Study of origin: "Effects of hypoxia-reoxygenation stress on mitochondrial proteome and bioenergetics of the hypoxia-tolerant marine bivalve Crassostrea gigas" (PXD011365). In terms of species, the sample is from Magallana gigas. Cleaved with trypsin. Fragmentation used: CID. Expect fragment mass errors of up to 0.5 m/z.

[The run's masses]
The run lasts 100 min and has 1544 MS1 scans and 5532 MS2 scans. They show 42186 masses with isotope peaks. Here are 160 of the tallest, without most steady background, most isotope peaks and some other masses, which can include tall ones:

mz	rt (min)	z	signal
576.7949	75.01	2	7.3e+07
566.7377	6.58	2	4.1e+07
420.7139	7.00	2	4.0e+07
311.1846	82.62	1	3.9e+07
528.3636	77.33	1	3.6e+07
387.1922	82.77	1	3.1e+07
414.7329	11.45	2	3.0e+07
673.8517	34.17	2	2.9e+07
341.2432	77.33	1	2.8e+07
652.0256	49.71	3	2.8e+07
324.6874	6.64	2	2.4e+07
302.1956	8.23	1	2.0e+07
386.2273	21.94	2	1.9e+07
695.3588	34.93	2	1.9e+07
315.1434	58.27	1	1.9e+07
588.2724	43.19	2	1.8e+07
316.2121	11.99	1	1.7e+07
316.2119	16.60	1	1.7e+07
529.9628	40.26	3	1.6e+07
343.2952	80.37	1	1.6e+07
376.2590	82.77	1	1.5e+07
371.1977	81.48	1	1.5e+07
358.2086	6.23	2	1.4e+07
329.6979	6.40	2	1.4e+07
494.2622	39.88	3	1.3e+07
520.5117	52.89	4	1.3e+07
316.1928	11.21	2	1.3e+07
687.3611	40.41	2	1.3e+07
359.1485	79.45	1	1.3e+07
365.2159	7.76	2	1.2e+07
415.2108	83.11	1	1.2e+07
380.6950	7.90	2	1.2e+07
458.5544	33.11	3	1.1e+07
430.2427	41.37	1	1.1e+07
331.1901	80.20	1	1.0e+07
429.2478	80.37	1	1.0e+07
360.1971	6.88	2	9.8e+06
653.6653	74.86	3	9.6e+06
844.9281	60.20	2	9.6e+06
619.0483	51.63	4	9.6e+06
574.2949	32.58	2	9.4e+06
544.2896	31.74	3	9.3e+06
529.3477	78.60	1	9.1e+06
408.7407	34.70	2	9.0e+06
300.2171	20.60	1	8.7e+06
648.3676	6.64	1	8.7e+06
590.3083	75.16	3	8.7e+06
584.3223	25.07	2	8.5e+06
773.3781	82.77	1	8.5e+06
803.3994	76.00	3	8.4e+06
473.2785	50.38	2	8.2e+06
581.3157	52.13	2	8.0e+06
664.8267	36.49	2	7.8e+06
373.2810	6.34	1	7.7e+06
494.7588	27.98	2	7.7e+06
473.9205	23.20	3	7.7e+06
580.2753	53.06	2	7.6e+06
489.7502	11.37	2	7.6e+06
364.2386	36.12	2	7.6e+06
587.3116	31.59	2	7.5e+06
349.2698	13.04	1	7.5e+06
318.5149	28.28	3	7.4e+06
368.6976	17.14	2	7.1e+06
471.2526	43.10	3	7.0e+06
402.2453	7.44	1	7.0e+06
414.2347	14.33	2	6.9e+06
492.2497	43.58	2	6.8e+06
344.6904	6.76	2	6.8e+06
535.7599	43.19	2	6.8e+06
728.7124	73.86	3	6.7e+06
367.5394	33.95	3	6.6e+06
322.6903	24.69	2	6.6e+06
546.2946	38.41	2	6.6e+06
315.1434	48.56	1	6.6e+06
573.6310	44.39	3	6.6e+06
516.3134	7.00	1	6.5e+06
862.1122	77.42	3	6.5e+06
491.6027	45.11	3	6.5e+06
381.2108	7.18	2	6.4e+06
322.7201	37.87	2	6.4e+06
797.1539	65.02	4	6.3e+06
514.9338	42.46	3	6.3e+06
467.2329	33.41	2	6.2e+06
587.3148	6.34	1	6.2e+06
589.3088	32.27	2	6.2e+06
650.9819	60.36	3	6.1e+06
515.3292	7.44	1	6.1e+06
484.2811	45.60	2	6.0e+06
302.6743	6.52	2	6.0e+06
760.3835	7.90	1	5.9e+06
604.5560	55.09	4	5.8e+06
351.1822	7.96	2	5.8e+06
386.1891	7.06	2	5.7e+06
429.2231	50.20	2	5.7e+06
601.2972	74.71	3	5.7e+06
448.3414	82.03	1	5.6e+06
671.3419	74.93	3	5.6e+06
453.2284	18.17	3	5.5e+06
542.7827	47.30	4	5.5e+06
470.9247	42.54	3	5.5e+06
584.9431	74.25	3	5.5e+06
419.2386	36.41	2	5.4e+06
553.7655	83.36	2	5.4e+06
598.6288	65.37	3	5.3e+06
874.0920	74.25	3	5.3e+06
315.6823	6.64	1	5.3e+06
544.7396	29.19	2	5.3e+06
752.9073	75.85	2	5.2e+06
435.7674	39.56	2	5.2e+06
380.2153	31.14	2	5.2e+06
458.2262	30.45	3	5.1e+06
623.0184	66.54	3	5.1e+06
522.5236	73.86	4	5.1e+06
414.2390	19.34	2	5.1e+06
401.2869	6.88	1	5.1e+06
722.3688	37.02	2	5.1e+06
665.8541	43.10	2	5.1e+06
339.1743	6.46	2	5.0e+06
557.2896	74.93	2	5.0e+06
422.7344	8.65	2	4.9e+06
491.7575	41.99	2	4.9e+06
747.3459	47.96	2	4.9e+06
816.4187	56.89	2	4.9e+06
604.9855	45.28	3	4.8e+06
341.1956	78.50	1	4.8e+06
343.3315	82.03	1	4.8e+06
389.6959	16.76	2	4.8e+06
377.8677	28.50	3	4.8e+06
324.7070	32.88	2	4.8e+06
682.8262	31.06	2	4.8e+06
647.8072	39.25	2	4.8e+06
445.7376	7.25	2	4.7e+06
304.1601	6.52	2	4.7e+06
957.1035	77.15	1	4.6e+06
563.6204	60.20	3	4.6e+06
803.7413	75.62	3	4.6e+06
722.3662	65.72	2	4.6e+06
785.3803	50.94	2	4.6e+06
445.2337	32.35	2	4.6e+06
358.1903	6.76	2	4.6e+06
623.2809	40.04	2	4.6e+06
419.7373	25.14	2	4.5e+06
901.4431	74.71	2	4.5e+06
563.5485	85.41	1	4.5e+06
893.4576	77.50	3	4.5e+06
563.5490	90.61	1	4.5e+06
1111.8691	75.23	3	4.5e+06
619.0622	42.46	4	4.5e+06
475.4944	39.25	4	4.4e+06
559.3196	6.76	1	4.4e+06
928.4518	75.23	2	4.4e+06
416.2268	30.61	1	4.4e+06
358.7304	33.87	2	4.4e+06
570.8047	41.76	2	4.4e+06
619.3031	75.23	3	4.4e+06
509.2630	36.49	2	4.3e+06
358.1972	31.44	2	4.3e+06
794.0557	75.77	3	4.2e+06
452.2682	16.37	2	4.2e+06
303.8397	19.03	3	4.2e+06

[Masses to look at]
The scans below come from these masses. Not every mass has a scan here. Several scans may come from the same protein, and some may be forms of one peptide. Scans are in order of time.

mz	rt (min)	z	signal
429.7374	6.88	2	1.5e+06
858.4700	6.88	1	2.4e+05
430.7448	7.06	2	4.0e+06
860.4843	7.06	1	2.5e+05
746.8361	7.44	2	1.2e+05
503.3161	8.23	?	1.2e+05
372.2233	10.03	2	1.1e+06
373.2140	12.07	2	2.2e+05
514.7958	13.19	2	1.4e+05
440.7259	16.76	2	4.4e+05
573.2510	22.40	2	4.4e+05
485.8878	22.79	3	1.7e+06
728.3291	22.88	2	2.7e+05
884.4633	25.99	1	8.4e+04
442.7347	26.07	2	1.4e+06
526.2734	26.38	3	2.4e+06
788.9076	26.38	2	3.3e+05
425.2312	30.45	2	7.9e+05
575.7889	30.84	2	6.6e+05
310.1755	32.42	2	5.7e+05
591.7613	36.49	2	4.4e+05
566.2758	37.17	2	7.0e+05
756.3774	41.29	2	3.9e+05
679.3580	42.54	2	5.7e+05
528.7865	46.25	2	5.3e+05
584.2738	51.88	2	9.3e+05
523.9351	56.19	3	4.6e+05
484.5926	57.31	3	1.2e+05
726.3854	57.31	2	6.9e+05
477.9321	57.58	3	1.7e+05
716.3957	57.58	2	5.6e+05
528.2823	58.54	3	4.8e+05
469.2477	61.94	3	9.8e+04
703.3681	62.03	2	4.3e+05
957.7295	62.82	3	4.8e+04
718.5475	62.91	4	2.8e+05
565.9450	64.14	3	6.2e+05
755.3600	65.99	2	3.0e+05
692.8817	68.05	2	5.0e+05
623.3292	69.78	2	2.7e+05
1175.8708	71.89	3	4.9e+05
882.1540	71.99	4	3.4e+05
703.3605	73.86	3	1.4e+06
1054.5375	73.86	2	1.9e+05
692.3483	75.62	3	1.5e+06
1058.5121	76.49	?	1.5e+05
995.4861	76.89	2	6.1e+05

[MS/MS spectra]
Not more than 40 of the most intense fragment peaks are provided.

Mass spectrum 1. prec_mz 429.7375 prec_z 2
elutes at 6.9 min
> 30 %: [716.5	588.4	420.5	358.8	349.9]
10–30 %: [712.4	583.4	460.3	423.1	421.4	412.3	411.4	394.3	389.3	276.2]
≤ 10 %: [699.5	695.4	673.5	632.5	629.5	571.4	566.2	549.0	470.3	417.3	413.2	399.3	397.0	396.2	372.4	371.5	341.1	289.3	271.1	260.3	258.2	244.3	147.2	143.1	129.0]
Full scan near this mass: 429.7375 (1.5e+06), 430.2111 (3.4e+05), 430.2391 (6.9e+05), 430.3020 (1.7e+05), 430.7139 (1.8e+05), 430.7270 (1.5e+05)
Peptide candidates:
#1 AAQQAIEK 0.99
From: Aminopeptidase N (A0A8W8MFB7, Magallana gigas)
Ion assignments: 143.1 b2+ | 147.2 y1+ | 258.2 y2-H2O+ | 271.1 b3+ | 276.2 y2+ | 349.9 y6-H2O++ | 358.8 y6++ | 389.3 y3+ | 394.3 y7++ | 399.3 b4+ | 420.5 precursor-H2O++ | 460.3 y4+ | 470.3 b5+ | 571.4 y5-NH3+ | 583.4 b6+ | 588.4 y5+ | 695.4 b7-NH3+ | 699.5 y6-NH3+ | 712.4 b7+ | 716.5 y6+

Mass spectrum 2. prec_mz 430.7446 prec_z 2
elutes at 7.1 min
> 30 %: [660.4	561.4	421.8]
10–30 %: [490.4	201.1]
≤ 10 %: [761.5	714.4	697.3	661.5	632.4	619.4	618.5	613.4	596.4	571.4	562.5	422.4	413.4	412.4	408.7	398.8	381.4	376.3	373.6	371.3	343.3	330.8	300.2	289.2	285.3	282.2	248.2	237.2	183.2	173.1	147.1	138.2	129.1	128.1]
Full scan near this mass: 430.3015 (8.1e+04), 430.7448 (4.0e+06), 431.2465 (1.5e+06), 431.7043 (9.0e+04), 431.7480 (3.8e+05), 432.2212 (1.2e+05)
Peptide candidates:
#1 VTVANQTK 0.99
From: C2 domain-containing protein (A0A8W8J0S9, Magallana gigas)
Ion assignments: 173.1 a2+ | 183.2 b2-H2O+ | 201.1 b2+ | 248.2 y2+ | 282.2 b3-H2O+ | 330.8 y6++ | 371.3 b4+ | 376.3 y3+ | 381.4 y7++ | 421.8 precursor-H2O++ | 490.4 y4+ | 561.4 y5+ | 562.5 y5+ 13C | 613.4 b6+ | 660.4 y6+ | 661.5 y6+ 13C | 714.4 b7+ | 761.5 y7+

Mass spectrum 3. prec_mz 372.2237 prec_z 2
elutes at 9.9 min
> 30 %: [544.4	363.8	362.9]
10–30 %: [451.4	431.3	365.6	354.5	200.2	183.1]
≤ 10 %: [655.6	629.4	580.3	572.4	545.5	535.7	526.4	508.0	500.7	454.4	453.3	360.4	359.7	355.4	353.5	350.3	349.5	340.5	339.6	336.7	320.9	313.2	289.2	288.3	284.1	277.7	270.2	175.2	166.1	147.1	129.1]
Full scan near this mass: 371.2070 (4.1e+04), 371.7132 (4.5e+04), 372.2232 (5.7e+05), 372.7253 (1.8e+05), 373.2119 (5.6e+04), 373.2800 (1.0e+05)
Peptide candidates:
#1 AQLNVAK 0.80
#2 another sequence or form 0.20
From: Mitochondrial import receptor subunit TOM70 (A0A8W8KPE4, Magallana gigas), if the peptide is right
Ion assignments: 129.1 y1-H2O+ | 147.1 y1+ | 183.1 b2-NH3+ | 200.2 b2+ | 313.2 b3+ | 336.7 y6++ | 362.9 precursor-H2O++ | 431.3 y4+ | 544.4 y5+ | 545.5 y5+ 13C | 580.3 b6-NH3+

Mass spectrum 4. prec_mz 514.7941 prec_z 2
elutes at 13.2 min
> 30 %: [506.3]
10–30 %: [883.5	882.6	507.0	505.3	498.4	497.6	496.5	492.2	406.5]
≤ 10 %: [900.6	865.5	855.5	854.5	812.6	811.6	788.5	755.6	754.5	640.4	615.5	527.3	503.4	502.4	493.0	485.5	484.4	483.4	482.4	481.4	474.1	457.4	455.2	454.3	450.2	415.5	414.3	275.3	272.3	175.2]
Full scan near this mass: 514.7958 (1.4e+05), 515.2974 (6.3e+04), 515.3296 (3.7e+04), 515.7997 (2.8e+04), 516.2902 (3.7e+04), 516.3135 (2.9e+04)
Peptide candidates:
#1 RQEILNGAK 0.99
From: Metabotropic glutamate receptor 3 (CGI_10001665, K1RWX7, Magallana gigas)
Ion assignments: 275.3 y3+ | 406.5 b7++ | 414.3 b3+ | 502.4 y5+ | 506.3 precursor-H2O++ | 527.3 b4+ | 615.5 y6+ | 640.4 b5+ | 754.5 b6+ | 811.6 b7+ | 812.6 b7+ 13C | 865.5 b8-NH3+ | 882.6 b8+ | 883.5 b8+ 13C

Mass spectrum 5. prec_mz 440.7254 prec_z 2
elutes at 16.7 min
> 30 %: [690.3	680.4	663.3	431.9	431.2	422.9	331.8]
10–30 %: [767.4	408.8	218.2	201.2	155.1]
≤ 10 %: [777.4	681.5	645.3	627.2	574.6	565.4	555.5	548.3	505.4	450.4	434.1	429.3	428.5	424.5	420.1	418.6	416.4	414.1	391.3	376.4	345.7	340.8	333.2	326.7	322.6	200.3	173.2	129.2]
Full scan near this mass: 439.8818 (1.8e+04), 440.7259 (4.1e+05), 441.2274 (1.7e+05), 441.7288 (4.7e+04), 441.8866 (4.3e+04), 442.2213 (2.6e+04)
Peptide candidates:
#1 LSSM(ox)LDAK 0.98
From: Metabotropic glutamate receptor 3 (CGI_10001665, K1RWX7, Magallana gigas)
Ion assignments: 129.2 y1-H2O+ | 173.2 a2+ | 200.3 y2-H2O+ | 201.2 b2+ | 218.2 y2+ | 331.8 y6-H2O++ | 333.2 y3+ | 340.8 y6++ | 431.9 precursor-H2O++ | 548.3 b5+ | 645.3 b6-H2O+ | 663.3 b6+ | 680.4 y6+ | 681.5 y6+ 13C | 767.4 y7+

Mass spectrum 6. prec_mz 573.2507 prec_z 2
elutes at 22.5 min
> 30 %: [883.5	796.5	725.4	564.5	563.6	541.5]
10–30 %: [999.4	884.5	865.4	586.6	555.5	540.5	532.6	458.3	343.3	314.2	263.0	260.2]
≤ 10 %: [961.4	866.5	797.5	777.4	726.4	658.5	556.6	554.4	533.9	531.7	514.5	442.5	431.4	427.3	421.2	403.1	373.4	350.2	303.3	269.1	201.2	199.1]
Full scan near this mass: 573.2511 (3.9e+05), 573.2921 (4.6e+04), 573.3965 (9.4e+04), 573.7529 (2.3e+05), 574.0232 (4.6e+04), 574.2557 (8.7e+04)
Peptide candidates:
#1 M(ox)DSAFM(ox)QGVK 0.99
From: C2 domain-containing protein (A0A8W8J0S9, Magallana gigas)
Ion assignments: 263.0 b2+ | 303.3 y3+ | 350.2 b3+ | 403.1 b4-H2O+ | 421.2 b4+ | 431.4 y4+ | 442.5 y8++ | 564.5 precursor-H2O++ | 725.4 y6+ | 726.4 y6+ 13C | 796.5 y7+ | 797.5 y7+ 13C | 865.4 y8-H2O+ | 883.5 y8+ | 884.5 y8+ 13C | 999.4 b9+

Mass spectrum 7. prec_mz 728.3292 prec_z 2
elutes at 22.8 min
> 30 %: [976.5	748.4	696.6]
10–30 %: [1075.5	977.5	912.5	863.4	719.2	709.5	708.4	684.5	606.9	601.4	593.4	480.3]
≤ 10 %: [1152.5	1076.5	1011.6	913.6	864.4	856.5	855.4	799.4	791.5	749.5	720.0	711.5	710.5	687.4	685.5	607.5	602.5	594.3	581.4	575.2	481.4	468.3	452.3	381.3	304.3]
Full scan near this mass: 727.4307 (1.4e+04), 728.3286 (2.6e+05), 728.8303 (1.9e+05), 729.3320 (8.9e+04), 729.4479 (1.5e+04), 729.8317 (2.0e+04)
Peptide candidates:
#1 GGEHVIDM(ox)PAEER 0.99
From: C2 domain-containing protein (A0A8W8J0S9, Magallana gigas)
Ion assignments: 304.3 y2+ | 381.3 b4+ | 452.3 a5+ | 480.3 b5+ | 481.4 b5+ 13C | 593.4 b6+ | 594.3 b6+ 13C | 601.4 y5+ | 602.5 y5+ 13C | 606.9 y10++ | 708.4 b7+ | 709.5 b7+ 13C | 719.2 precursor-H2O++ | 748.4 y6+ | 749.5 y6+ 13C | 855.4 b8+ | 856.5 b8+ 13C | 863.4 y7+ | 864.4 y7+ 13C | 976.5 y8+ | 977.5 y8+ 13C | 1075.5 y9+ | 1076.5 y9+ 13C | 1152.5 b11+

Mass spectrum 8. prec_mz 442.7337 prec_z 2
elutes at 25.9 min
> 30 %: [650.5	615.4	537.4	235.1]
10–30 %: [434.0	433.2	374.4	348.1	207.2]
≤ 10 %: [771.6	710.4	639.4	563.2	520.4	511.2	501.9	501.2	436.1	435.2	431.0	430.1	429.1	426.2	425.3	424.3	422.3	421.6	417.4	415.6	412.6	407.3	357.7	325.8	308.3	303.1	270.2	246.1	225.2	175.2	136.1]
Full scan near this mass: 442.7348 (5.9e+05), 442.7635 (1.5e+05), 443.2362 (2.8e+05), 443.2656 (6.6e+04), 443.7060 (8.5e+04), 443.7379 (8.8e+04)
Peptide candidates:
#1 AYIYQAR 0.99
From: C2 domain-containing protein (A0A8W8J0S9, Magallana gigas)
Ion assignments: 136.1 Imm-Y | 175.2 y1+ | 207.2 a2+ | 235.1 b2+ | 246.1 y2+ | 325.8 y5++ | 348.1 b3+ | 374.4 y3+ | 407.3 y6++ | 434.0 precursor-H2O++ | 511.2 b4+ | 520.4 y4-NH3+ | 537.4 y4+ | 639.4 b5+ | 650.5 y5+ | 710.4 b6+

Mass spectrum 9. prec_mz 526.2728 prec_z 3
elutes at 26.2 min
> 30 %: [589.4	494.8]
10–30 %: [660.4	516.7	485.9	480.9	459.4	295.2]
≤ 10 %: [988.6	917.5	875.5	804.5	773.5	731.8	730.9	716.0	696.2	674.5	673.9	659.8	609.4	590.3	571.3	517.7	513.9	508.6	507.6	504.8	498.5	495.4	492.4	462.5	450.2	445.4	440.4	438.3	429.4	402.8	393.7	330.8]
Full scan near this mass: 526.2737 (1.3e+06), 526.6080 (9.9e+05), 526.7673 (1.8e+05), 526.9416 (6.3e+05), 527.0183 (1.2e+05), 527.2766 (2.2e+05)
Peptide candidates:
#1 M(ox)QKEVTALAPPTM(ox)K 0.90
From: Actin (O17320, Magallana gigas)
Ion assignments: 295.2 y5++ | 330.8 y6++ | 402.8 b7++ | 459.4 b8++ | 485.9 b9-H2O++ | 492.4 y4+ | 494.8 b9++ | 513.9 y10-H2O++ | 589.4 y5+ | 590.3 y5+ 13C | 660.4 y6+ | 773.5 y7+ | 804.5 b7+ | 917.5 b8+ | 988.6 b9+

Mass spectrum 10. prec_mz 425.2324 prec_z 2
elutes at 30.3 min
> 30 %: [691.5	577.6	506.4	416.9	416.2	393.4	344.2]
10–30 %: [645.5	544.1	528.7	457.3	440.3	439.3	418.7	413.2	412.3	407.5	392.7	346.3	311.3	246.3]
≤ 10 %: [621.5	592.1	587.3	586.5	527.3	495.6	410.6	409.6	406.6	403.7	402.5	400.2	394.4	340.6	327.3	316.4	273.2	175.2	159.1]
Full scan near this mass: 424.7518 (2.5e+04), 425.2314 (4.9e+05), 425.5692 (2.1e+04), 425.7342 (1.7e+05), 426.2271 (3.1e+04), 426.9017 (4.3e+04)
Peptide candidates:
#1 TGNALFAR 0.99
From: Fibropellin-1 (A0A8W8MEQ3, Magallana gigas)
Ion assignments: 159.1 b2+ | 175.2 y1+ | 246.3 y2+ | 273.2 b3+ | 316.4 a4+ | 327.3 b4-NH3+ | 344.2 b4+ | 346.3 y6++ | 393.4 y3+ | 394.4 y3+ 13C | 416.2 precursor-H2O++ | 439.3 b5-H2O+ | 440.3 b5-NH3+ | 457.3 b5+ | 506.4 y4+ | 577.6 y5+ | 586.5 b6-H2O+ | 587.3 b6-NH3+ | 691.5 y6+

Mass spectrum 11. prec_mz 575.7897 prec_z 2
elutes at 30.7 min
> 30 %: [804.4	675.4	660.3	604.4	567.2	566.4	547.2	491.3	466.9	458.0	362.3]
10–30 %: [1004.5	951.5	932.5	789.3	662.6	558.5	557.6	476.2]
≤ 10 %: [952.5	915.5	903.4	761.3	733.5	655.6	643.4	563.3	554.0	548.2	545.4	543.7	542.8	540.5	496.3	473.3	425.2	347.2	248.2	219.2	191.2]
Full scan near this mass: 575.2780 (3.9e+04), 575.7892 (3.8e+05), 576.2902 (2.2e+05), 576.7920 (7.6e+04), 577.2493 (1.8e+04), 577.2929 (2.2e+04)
Peptide candidates:
#1 AFQEAIENTK 0.99
From: Aminopeptidase N (A0A8W8MFB7, Magallana gigas)
Ion assignments: 191.2 a2+ | 219.2 b2+ | 248.2 y2+ | 347.2 b3+ | 362.3 y3+ | 466.9 y8++ | 473.3 y4-H2O+ | 476.2 b4+ | 491.3 y4+ | 540.5 y9++ | 547.2 b5+ | 548.2 b5+ 13C | 567.2 precursor-H2O++ | 604.4 y5+ | 643.4 b6-NH3+ | 660.3 b6+ | 675.4 y6+ | 789.3 b7+ | 804.4 y7+ | 903.4 b8+ | 915.5 y8-NH3+ | 932.5 y8+ | 1004.5 b9+

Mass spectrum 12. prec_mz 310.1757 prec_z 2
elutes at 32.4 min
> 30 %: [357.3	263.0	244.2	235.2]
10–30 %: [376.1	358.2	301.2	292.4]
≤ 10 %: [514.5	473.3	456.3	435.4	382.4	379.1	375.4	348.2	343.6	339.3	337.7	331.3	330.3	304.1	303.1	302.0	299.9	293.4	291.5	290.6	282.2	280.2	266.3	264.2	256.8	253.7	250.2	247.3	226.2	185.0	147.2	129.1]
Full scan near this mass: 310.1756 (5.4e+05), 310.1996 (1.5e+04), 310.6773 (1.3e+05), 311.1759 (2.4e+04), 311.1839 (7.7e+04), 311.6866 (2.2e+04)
Peptide candidates: unidentified

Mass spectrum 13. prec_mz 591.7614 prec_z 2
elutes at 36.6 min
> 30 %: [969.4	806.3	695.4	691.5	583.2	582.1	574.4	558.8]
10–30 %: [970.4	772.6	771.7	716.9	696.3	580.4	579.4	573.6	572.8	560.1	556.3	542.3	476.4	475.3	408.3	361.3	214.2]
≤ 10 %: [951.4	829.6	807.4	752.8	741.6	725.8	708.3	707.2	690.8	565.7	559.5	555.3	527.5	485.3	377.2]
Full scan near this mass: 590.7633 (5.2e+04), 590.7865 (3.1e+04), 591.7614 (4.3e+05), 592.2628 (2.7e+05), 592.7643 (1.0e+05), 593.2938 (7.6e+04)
Peptide candidates:
#1 VNYDTDNWR 0.99
From: Aminopeptidase N (A0A8W8MFB7, Magallana gigas)
Ion assignments: 214.2 b2+ | 361.3 y2+ | 377.2 b3+ | 475.3 y3+ | 476.4 y3+ 13C | 485.3 y7++ | 542.3 y8++ | 583.2 precursor-H2O++ | 691.5 y5+ | 708.3 b6+ | 806.3 y6+ | 807.4 y6+ 13C | 951.4 y7-H2O+ | 969.4 y7+ | 970.4 y7+ 13C

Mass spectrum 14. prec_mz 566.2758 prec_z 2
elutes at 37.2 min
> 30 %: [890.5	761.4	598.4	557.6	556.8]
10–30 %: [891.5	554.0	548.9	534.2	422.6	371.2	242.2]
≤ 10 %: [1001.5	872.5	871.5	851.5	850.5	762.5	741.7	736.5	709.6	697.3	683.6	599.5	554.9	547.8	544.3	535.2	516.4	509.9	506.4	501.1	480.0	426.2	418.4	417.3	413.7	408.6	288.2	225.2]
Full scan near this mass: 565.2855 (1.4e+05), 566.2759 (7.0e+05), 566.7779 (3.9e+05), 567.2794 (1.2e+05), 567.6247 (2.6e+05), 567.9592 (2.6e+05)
Peptide candidates:
#1 LQEYPYYR 0.99
From: a variant or close relative of Metabotropic glutamate receptor 3 (CGI_10001665, K1RWX7, Magallana gigas)
Ion assignments: 225.2 b2-NH3+ | 242.2 b2+ | 371.2 b3+ | 501.1 y3+ | 509.9 y7++ | 516.4 b4-H2O+ | 534.2 b4+ | 535.2 b4+ 13C | 557.6 precursor-H2O++ | 598.4 y4+ | 599.5 y4+ 13C | 761.4 y5+ | 762.5 y5+ 13C | 890.5 y6+ | 891.5 y6+ 13C | 1001.5 y7-NH3+

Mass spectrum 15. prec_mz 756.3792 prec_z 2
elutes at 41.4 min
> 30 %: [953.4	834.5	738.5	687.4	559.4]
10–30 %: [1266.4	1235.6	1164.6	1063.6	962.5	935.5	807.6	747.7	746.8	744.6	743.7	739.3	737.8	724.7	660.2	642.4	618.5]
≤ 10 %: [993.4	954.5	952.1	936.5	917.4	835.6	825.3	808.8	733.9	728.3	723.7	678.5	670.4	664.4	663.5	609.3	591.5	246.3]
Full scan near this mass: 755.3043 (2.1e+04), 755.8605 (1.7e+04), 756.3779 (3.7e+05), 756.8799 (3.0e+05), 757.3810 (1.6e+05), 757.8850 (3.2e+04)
Peptide candidates:
#1 YLATTQFQPTDAR 0.99
From: Aminopeptidase N (A0A8W8MFB7, Magallana gigas)
Ion assignments: 246.3 y2+ | 559.4 y5+ | 609.3 y11-H2O++ | 618.5 y11++ | 670.4 y6-NH3+ | 678.5 b6+ | 687.4 y6+ | 747.7 precursor-H2O++ | 825.3 b7+ | 834.5 y7+ | 835.6 y7+ 13C | 935.5 b8-H2O+ | 953.4 b8+ | 954.5 b8+ 13C | 962.5 y8+ | 1063.6 y9+ | 1164.6 y10+ | 1235.6 y11+

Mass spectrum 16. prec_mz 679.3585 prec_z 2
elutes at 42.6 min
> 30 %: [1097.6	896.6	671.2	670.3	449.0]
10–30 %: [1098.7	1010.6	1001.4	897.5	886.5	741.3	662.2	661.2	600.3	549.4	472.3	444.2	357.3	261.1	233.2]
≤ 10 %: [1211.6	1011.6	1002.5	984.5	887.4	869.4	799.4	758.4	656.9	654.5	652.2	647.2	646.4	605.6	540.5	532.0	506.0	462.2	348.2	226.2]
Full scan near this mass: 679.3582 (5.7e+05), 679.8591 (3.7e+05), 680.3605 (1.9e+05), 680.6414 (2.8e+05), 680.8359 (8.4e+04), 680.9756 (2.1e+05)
Peptide candidates:
#1 FLSNPQAQDPLK 0.99
From: Aminopeptidase N (A0A8W8MFB7, Magallana gigas)
Ion assignments: 233.2 a2+ | 261.1 b2+ | 348.2 b3+ | 357.3 y3+ | 444.2 b4-H2O+ | 449.0 y8++ | 462.2 b4+ | 472.3 y4+ | 506.0 y9++ | 540.5 y10-H2O++ | 549.4 y10++ | 600.3 y5+ | 654.5 y6-NH3+ | 670.3 precursor-H2O++ | 741.3 b7-NH3+ | 758.4 b7+ | 799.4 y7+ | 869.4 b8-NH3+ | 886.5 b8+ | 887.4 b8+ 13C | 896.6 y8+ | 897.5 y8+ 13C | 984.5 b9-NH3+ | 1001.4 b9+ | 1002.5 b9+ 13C | 1010.6 y9+ | 1011.6 y9+ 13C | 1097.6 y10+ | 1211.6 b11+

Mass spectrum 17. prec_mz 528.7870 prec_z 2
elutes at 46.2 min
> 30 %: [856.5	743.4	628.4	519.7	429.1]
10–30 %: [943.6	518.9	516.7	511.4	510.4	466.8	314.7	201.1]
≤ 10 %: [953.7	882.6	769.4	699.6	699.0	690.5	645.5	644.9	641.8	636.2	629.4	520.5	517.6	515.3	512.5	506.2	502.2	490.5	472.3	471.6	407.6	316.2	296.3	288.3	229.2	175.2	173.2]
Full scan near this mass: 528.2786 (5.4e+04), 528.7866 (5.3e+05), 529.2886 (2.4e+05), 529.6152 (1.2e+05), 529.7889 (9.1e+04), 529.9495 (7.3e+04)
Peptide candidates:
#1 LSLDPNEIR 0.99
From: Aminopeptidase N (A0A8W8MFB7, Magallana gigas)
Ion assignments: 173.2 a2+ | 175.2 y1+ | 201.1 b2+ | 288.3 y2+ | 296.3 b3-H2O+ | 314.7 y5++ | 429.1 y7++ or b4+ | 472.3 y8++ | 519.7 precursor-H2O++ | 628.4 y5+ | 629.4 y5+ 13C | 743.4 y6+ | 769.4 b7+ | 856.5 y7+ | 882.6 b8+ | 943.6 y8+

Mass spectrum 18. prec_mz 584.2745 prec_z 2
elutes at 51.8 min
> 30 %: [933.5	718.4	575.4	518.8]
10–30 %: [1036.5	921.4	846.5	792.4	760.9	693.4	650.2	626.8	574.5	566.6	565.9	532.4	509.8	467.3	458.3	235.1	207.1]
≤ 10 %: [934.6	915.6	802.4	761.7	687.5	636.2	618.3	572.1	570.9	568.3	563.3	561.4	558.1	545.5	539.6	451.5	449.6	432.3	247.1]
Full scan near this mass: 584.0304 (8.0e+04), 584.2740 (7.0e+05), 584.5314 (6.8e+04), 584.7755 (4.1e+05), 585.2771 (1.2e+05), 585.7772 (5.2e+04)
Peptide candidates:
#1 SFSQWREDI 0.99
From: Filamin-B (A0A8W8IRX2, Magallana gigas)
Ion assignments: 207.1 a2+ | 235.1 b2+ | 247.1 y2+ | 432.3 b4-H2O+ | 458.3 y7-H2O++ | 467.3 y7++ | 518.8 b8++ | 532.4 y4+ | 575.4 precursor-H2O++ | 618.3 b5-H2O+ | 636.2 b5+ | 718.4 y5+ | 792.4 b6+ | 846.5 y6+ | 915.6 y7-H2O+ | 921.4 b7+ | 933.5 y7+ | 934.6 y7+ 13C | 1036.5 b8+

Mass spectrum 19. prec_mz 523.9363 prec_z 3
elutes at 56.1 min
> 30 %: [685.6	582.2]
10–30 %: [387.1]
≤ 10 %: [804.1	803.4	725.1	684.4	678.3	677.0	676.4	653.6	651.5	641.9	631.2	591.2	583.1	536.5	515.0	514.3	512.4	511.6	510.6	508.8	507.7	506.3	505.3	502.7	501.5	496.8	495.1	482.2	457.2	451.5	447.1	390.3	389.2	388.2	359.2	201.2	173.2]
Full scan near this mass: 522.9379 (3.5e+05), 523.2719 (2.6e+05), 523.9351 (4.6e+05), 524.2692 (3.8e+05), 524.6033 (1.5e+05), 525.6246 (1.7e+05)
Peptide candidates:
#1 SLSNM(ox)EIKDFITR 0.99
From: a variant or close relative of Aminopeptidase N (A0A8W8MFB7, Magallana gigas)
Ion assignments: 173.2 a2+ | 201.2 b2+ | 387.1 b7-H2O++ | 447.1 y7++ | 536.5 y4+ | 582.2 b10-H2O++ | 641.9 y10++ | 685.6 y11++

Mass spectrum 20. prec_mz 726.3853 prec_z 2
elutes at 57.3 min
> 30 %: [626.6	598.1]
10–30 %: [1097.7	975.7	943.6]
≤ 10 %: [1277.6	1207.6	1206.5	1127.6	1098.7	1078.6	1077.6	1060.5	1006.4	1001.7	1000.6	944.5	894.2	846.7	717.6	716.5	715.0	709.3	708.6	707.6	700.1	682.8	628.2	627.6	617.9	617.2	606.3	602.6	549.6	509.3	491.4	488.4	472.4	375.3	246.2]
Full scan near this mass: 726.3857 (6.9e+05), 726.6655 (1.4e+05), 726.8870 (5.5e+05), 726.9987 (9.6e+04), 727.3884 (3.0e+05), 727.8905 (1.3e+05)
Peptide candidates:
#1 SLGPPGPPFNIEAR 0.99
From: C2 domain-containing protein (A0A8W8J0S9, Magallana gigas)
Ion assignments: 246.2 y2+ | 375.3 y3+ | 488.4 y4+ | 491.4 b6-H2O+ | 509.3 b6+ | 549.6 y10++ | 598.1 y11++ | 626.6 y12++ | 717.6 precursor-H2O++ | 943.6 y8+ | 944.5 y8+ 13C | 1000.6 y9+ | 1001.7 y9+ 13C | 1077.6 b11+ | 1078.6 b11+ 13C | 1097.7 y10+ | 1098.7 y10+ 13C

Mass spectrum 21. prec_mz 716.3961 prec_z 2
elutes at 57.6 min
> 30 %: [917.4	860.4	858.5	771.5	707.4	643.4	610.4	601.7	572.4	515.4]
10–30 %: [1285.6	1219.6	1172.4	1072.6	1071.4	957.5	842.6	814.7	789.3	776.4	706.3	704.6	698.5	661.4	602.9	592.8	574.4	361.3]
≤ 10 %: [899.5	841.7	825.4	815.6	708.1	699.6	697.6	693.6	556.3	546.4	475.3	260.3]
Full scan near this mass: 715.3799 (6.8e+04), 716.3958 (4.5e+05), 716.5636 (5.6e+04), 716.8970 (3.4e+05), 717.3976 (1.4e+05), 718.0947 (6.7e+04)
Peptide candidates:
#1 LVFDVSQAGPGTLK 0.99
From: Filamin-B (A0A8W8IRX2, Magallana gigas)
Ion assignments: 260.3 y2+ | 361.3 y3+ | 475.3 b4+ | 515.4 y5+ | 546.4 a5+ | 556.3 b5-H2O+ | 572.4 y6+ | 574.4 b5+ | 610.4 y12++ | 643.4 y7+ | 661.4 b6+ | 707.4 precursor-H2O++ | 771.5 y8+ | 789.3 b7+ | 841.7 y9-NH3+ | 842.6 b8-H2O+ | 858.5 y9+ | 860.4 b8+ | 899.5 b9-H2O+ | 917.4 b9+ | 957.5 y10+ | 1071.4 b11+ | 1172.4 b12+ | 1219.6 y12+ | 1285.6 b13+

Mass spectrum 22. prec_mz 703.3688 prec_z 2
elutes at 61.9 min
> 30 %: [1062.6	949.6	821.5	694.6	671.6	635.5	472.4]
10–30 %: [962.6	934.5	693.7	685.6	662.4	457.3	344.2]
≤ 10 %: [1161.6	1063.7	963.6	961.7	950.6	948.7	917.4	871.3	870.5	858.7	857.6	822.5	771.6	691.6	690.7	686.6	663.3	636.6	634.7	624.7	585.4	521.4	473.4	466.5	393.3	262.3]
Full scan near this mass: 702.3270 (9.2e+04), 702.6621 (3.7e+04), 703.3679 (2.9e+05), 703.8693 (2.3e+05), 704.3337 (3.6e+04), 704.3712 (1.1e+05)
Peptide candidates:
#1 M(ox)PVLQWYPISR 0.99
From: C2 domain-containing protein (A0A8W8J0S9, Magallana gigas)
Ion assignments: 262.3 y2+ | 344.2 b3+ | 457.3 b4+ | 466.5 y7-H2O++ | 472.4 y4+ | 473.4 y4+ 13C | 585.4 b5+ | 635.5 y5+ | 636.6 y5+ 13C | 694.6 precursor-H2O++ | 771.6 b6+ | 821.5 y6+ | 822.5 y6+ 13C | 917.4 b7-NH3+ | 934.5 b7+ | 949.6 y7+ | 950.6 y7+ 13C | 1062.6 y8+ | 1063.7 y8+ 13C | 1161.6 y9+

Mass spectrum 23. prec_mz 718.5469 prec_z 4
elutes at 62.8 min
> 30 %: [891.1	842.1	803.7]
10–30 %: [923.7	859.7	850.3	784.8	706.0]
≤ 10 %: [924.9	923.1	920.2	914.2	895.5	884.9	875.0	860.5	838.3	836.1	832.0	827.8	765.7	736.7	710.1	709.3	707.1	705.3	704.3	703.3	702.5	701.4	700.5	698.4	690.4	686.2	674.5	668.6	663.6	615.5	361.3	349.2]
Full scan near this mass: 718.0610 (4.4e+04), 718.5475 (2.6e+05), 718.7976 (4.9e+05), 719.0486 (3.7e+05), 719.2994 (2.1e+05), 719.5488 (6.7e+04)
Peptide candidates:
#1 NSFDGGSWM(ox)DEERDQPHFPFDEGR 0.90
From: Galectin domain-containing protein (A0A8W8I6M7, Magallana gigas)
Ion assignments: 349.2 b3+ | 361.3 y3+ | 784.8 y19+++ | 803.7 y20+++ | 842.1 y21+++ | 850.3 y7-NH3+ | 891.1 y22+++

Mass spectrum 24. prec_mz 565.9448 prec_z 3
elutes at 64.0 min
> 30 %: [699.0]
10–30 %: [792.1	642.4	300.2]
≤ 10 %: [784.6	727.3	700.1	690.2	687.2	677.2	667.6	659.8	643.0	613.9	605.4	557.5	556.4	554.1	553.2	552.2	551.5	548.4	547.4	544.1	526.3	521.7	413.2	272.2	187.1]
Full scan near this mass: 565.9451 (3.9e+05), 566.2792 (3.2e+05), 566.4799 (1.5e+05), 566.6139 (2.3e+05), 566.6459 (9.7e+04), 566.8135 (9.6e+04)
Peptide candidates:
#1 IWLGLANEDDAWHR 0.90
From: C2 domain-containing protein (A0A8W8J0S9, Magallana gigas)
Ion assignments: 272.2 a2+ | 300.2 b2+ | 413.2 b3+ | 613.9 y10++ | 642.4 y11++ | 699.0 y12++ | 792.1 y13++

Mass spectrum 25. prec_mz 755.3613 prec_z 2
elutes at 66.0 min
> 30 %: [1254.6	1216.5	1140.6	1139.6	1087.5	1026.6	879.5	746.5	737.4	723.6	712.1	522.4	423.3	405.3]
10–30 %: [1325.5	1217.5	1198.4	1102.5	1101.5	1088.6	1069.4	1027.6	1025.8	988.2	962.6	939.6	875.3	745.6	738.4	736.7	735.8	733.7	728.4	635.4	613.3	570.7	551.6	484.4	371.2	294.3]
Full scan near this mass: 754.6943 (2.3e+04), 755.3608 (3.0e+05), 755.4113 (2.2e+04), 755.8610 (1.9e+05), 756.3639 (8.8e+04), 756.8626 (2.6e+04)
Peptide candidates:
#1 SPADLM(ox)DELVEFK 0.99
From: C2 domain-containing protein (A0A8W8J0S9, Magallana gigas)
Ion assignments: 294.3 y2+ | 371.2 b4+ | 423.3 y3+ | 484.4 b5+ | 522.4 y4+ | 570.7 y9++ | 613.3 b6-H2O+ | 635.4 y5+ | 712.1 y12++ | 728.4 b7-H2O+ | 746.5 precursor-H2O++ | 875.3 b8+ | 879.5 y7+ | 988.2 b9+ | 1026.6 y8+ | 1027.6 y8+ 13C | 1069.4 b10-H2O+ | 1087.5 b10+ | 1088.6 b10+ 13C | 1139.6 y9+ | 1140.6 y9+ 13C | 1216.5 b11+ | 1217.5 b11+ 13C | 1254.6 y10+ | 1325.5 y11+

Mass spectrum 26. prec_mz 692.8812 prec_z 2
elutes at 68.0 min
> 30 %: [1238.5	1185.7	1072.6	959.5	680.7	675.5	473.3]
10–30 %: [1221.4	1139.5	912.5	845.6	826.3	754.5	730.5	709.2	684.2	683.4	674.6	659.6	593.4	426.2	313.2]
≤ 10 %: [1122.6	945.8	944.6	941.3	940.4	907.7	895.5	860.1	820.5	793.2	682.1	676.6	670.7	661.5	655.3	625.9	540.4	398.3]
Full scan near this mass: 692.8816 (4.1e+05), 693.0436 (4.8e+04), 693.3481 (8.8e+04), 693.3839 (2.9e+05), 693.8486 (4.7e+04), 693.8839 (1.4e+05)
Peptide candidates:
#1 AQLINDAWNLVK 0.99
From: Aminopeptidase N (A0A8W8MFB7, Magallana gigas)
Ion assignments: 313.2 b3+ | 398.3 a4+ | 426.2 b4+ | 473.3 y4+ | 540.4 b5+ | 593.4 y10++ | 655.3 b6+ | 659.6 y5+ | 684.2 precursor-H2O++ | 730.5 y6+ | 845.6 y7+ | 895.5 b8-NH3+ | 912.5 b8+ | 959.5 y8+ | 1072.6 y9+ | 1122.6 b10-NH3+ | 1139.5 b10+ | 1185.7 y10+ | 1238.5 b11+

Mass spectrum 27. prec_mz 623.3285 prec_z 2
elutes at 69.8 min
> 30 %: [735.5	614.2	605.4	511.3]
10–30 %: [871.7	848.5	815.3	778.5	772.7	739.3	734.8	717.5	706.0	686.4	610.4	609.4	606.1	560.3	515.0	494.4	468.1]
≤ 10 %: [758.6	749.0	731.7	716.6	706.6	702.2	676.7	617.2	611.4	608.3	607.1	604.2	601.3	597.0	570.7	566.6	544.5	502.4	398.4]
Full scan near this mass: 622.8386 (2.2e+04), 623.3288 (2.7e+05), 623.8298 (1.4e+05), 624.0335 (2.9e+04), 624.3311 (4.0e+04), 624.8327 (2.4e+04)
Peptide candidates:
#1 LGINLPGLGAM(ox)SS 0.90
From: Mitochondrial import receptor subunit TOM70 (A0A8W8KPE4, Magallana gigas)
Ion assignments: 398.4 b4+ | 468.1 y5+ | 494.4 b5-NH3+ | 511.3 b5+ | 614.2 precursor-H2O++ | 735.5 y8+ | 778.5 b8+ | 848.5 y9+

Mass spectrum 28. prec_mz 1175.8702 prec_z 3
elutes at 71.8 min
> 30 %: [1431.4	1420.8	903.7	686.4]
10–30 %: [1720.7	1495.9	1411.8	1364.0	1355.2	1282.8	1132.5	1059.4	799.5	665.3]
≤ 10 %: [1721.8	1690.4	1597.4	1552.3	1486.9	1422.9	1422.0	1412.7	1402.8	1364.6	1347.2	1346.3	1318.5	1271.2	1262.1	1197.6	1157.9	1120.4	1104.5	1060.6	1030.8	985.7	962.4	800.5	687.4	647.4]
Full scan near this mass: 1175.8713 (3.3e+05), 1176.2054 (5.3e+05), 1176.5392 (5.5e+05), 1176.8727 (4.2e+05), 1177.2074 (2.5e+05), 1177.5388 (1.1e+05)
Peptide candidates:
#1 TSSFLEPAEGLGEDSTVNM(ox)DNNSESVIPQGAWK 0.90
From: a variant or close relative of NADH:ubiquinone reductase (H(+)-translocating) (Q9T7K4, Magallana gigas)
Ion assignments: 647.4 b6-H2O+ | 665.3 b6+ | 686.4 y6+ | 687.4 y6+ 13C | 799.5 y7+ | 800.5 y7+ 13C | 903.7 y16++ | 962.4 b9+ | 1132.5 b11+ | 1262.1 b24-H2O++ | 1271.2 b24++ | 1282.8 y24++ | 1318.5 b13+ | 1347.2 y25++ | 1355.2 b26-H2O++ | 1364.0 b26++ | 1411.8 b27-H2O++ or y13-H2O+ | 1420.8 b27++ | 1431.4 y27++ | 1486.9 y28-H2O++ | 1495.9 y28++ | 1552.3 y29++ | 1597.4 b31++ | 1690.4 b32++ | 1720.7 b17+ | 1721.8 b17+ 13C

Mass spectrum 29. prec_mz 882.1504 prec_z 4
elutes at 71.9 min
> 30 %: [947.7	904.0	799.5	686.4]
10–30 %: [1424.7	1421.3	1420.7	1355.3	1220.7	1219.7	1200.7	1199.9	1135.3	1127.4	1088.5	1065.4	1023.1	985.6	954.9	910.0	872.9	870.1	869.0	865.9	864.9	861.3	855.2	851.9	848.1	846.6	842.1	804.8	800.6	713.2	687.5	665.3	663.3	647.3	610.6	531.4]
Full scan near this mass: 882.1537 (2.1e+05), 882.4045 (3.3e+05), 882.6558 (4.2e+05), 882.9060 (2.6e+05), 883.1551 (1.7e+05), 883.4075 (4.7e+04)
Same neutral mass as scan 28, in a different charge state and at about the same time. The peaks in common include that scan's b6+, b27++, y6+ and y7+.
Peptide candidates:
#1 TSSFLEPAEGLGEDSTVNM(ox)DNNSESVIPQGAWK 0.60
#2 another sequence or form 0.40
From: a variant or close relative of NADH:ubiquinone reductase (H(+)-translocating) (Q9T7K4, Magallana gigas), if the peptide is right
Ion assignments: 647.3 b6-H2O+ | 665.3 b6+ | 686.4 y6+ | 687.5 y6+ 13C | 799.5 y7+ | 800.6 y7+ 13C | 846.6 y15++ | 851.9 b17-H2O++ | 861.3 b17++ | 985.6 y9+ | 1355.3 b26-H2O++ | 1420.7 b27++

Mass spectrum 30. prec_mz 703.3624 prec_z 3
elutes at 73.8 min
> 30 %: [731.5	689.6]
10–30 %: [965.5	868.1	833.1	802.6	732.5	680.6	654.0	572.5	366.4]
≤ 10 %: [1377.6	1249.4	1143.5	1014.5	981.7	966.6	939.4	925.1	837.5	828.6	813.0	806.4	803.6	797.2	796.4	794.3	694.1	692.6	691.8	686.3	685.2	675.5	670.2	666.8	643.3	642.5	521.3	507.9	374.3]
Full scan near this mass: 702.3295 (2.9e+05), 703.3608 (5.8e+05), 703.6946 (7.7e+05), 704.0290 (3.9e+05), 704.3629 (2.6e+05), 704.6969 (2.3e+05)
Peptide candidates:
#1 KIEEAAEGWEYAPLFNLK 0.99
From: C2 domain-containing protein (A0A8W8J0S9, Magallana gigas)
Ion assignments: 366.4 y6++ | 374.3 y3+ | 507.9 b9++ | 521.3 y4+ | 572.5 b10++ | 642.5 b6+ | 654.0 b11++ | 680.6 b12-H2O++ | 689.6 b12++ | 731.5 y6+ | 732.5 y6+ 13C | 794.3 b14++ | 802.6 y7+ | 803.6 y7+ 13C | 828.6 b8+ | 868.1 b15++ | 965.5 y8+ | 966.6 y8+ 13C | 981.7 b17++ or y17-H2O++ | 1014.5 b9+ | 1143.5 b10+ | 1377.6 b12+

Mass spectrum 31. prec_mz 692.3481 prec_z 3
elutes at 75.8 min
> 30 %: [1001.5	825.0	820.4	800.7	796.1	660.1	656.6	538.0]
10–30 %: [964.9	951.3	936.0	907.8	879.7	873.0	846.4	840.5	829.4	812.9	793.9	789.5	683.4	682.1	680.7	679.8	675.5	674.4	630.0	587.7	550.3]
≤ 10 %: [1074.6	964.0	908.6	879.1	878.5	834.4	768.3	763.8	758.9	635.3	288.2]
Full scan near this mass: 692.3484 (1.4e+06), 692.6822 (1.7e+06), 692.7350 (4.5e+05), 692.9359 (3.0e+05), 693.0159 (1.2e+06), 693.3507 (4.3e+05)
Peptide candidates:
#1 FIFPFSYVPAEQVM(ox)EVR 0.90
From: C2 domain-containing protein (A0A8W8J0S9, Magallana gigas)
Ion assignments: 538.0 y9++ | 550.3 y4+ | 587.7 y10++ | 763.8 b13++ | 834.4 y14++ | 907.8 y15++ | 951.3 b16++ | 964.9 y16++ | 1001.5 b8+ | 1074.6 y9+

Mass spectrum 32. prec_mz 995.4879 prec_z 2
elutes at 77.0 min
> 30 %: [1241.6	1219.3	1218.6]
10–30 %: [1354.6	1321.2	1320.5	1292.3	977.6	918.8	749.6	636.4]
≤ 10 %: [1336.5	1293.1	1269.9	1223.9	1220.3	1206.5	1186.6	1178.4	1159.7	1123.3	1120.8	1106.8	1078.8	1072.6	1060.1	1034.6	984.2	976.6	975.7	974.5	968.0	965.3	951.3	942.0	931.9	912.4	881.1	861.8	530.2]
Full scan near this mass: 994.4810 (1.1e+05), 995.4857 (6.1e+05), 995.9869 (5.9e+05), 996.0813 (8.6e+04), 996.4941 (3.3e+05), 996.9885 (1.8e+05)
Peptide candidates:
#1 FMDELIYTDILNEAFR 0.90
From: Metabotropic glutamate receptor 3 (CGI_10001665, K1RWX7, Magallana gigas)
Ion assignments: 636.4 y5+ or b5+ | 749.6 y6+ or b6+ | 912.4 b7+ | 977.6 y8+ | 1078.8 y9+ | 1241.6 y10+ or b10+ | 1354.6 b11+ or y11+

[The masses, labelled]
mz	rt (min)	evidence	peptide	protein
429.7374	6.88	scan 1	AAQQAIEK	Aminopeptidase N (A0A8W8MFB7)
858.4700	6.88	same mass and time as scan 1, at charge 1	AAQQAIEK	Aminopeptidase N (A0A8W8MFB7)
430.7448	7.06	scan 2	VTVANQTK	C2 domain-containing protein (A0A8W8J0S9)
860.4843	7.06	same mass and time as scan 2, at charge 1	VTVANQTK	C2 domain-containing protein (A0A8W8J0S9)
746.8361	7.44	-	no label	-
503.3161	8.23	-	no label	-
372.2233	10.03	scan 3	AQLNVAK (uncertain)	Mitochondrial import receptor subunit TOM70 (A0A8W8KPE4), if the peptide is right
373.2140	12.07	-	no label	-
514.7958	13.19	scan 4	RQEILNGAK	Metabotropic glutamate receptor 3 (K1RWX7)
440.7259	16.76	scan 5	LSSM(ox)LDAK	Metabotropic glutamate receptor 3 (K1RWX7)
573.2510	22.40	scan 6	M(ox)DSAFM(ox)QGVK	C2 domain-containing protein (A0A8W8J0S9)
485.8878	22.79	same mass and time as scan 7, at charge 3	GGEHVIDM(ox)PAEER	C2 domain-containing protein (A0A8W8J0S9)
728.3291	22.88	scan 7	GGEHVIDM(ox)PAEER	C2 domain-containing protein (A0A8W8J0S9)
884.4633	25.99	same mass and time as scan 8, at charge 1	AYIYQAR	C2 domain-containing protein (A0A8W8J0S9)
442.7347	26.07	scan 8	AYIYQAR	C2 domain-containing protein (A0A8W8J0S9)
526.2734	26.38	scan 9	M(ox)QKEVTALAPPTM(ox)K	Actin (O17320)
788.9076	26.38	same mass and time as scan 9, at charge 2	M(ox)QKEVTALAPPTM(ox)K	Actin (O17320)
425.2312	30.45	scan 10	TGNALFAR	Fibropellin-1 (A0A8W8MEQ3)
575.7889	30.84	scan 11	AFQEAIENTK	Aminopeptidase N (A0A8W8MFB7)
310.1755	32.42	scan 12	no label	-
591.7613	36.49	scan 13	VNYDTDNWR	Aminopeptidase N (A0A8W8MFB7)
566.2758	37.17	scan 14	LQEYPYYR	a variant or close relative of Metabotropic glutamate receptor 3 (K1RWX7)
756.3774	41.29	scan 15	YLATTQFQPTDAR	Aminopeptidase N (A0A8W8MFB7)
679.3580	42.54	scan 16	FLSNPQAQDPLK	Aminopeptidase N (A0A8W8MFB7)
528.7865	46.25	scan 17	LSLDPNEIR	Aminopeptidase N (A0A8W8MFB7)
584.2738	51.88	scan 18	SFSQWREDI	Filamin-B (A0A8W8IRX2)
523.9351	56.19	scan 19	SLSNM(ox)EIKDFITR	a variant or close relative of Aminopeptidase N (A0A8W8MFB7)
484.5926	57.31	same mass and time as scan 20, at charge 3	SLGPPGPPFNIEAR	C2 domain-containing protein (A0A8W8J0S9)
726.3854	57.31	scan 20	SLGPPGPPFNIEAR	C2 domain-containing protein (A0A8W8J0S9)
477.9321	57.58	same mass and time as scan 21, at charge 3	LVFDVSQAGPGTLK	Filamin-B (A0A8W8IRX2)
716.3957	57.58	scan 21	LVFDVSQAGPGTLK	Filamin-B (A0A8W8IRX2)
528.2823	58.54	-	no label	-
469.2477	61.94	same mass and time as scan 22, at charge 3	M(ox)PVLQWYPISR	C2 domain-containing protein (A0A8W8J0S9)
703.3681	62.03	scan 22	M(ox)PVLQWYPISR	C2 domain-containing protein (A0A8W8J0S9)
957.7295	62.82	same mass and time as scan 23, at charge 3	NSFDGGSWM(ox)DEERDQPHFPFDEGR	Galectin domain-containing protein (A0A8W8I6M7)
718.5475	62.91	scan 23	NSFDGGSWM(ox)DEERDQPHFPFDEGR	Galectin domain-containing protein (A0A8W8I6M7)
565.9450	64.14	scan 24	IWLGLANEDDAWHR	C2 domain-containing protein (A0A8W8J0S9)
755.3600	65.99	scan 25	SPADLM(ox)DELVEFK	C2 domain-containing protein (A0A8W8J0S9)
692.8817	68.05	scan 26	AQLINDAWNLVK	Aminopeptidase N (A0A8W8MFB7)
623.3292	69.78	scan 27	LGINLPGLGAM(ox)SS	Mitochondrial import receptor subunit TOM70 (A0A8W8KPE4)
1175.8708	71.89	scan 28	TSSFLEPAEGLGEDSTVNM(ox)DNNSESVIPQGAWK	a variant or close relative of NADH:ubiquinone reductase (H(+)-translocating) (Q9T7K4)
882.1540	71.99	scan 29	TSSFLEPAEGLGEDSTVNM(ox)DNNSESVIPQGAWK (uncertain)	a variant or close relative of NADH:ubiquinone reductase (H(+)-translocating) (Q9T7K4), if the peptide is right
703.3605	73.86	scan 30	KIEEAAEGWEYAPLFNLK	C2 domain-containing protein (A0A8W8J0S9)
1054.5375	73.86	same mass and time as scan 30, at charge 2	KIEEAAEGWEYAPLFNLK	C2 domain-containing protein (A0A8W8J0S9)
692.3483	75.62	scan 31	FIFPFSYVPAEQVM(ox)EVR	C2 domain-containing protein (A0A8W8J0S9)
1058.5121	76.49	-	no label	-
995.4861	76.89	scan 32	FMDELIYTDILNEAFR	Metabotropic glutamate receptor 3 (K1RWX7)

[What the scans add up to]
- Scans 1, 11, 13, 15, 16, 17, 19 and 26: 8 peptides of Aminopeptidase N (A0A8W8MFB7, Magallana gigas) or of its close relatives.
- Scans 2, 6, 7, 8, 20, 22, 24, 25, 30 and 31: 10 peptides of C2 domain-containing protein (A0A8W8J0S9, Magallana gigas). These scans cover residues 236-243, 267-279, 388-397, 910-923, 1111-1128, 1195-1201, 1297-1307, 1486-1498, 1849-1862 and 1926-1942 of its 2135 residues.
- Scans 4, 5, 14 and 32: 4 peptides of Metabotropic glutamate receptor 3 (CGI_10001665, K1RWX7, Magallana gigas) or of its close relatives.
- Scans 18 and 21: 2 peptides of Filamin-B (A0A8W8IRX2, Magallana gigas). These scans cover residues 471-484 and 853-861 of its 861 residues.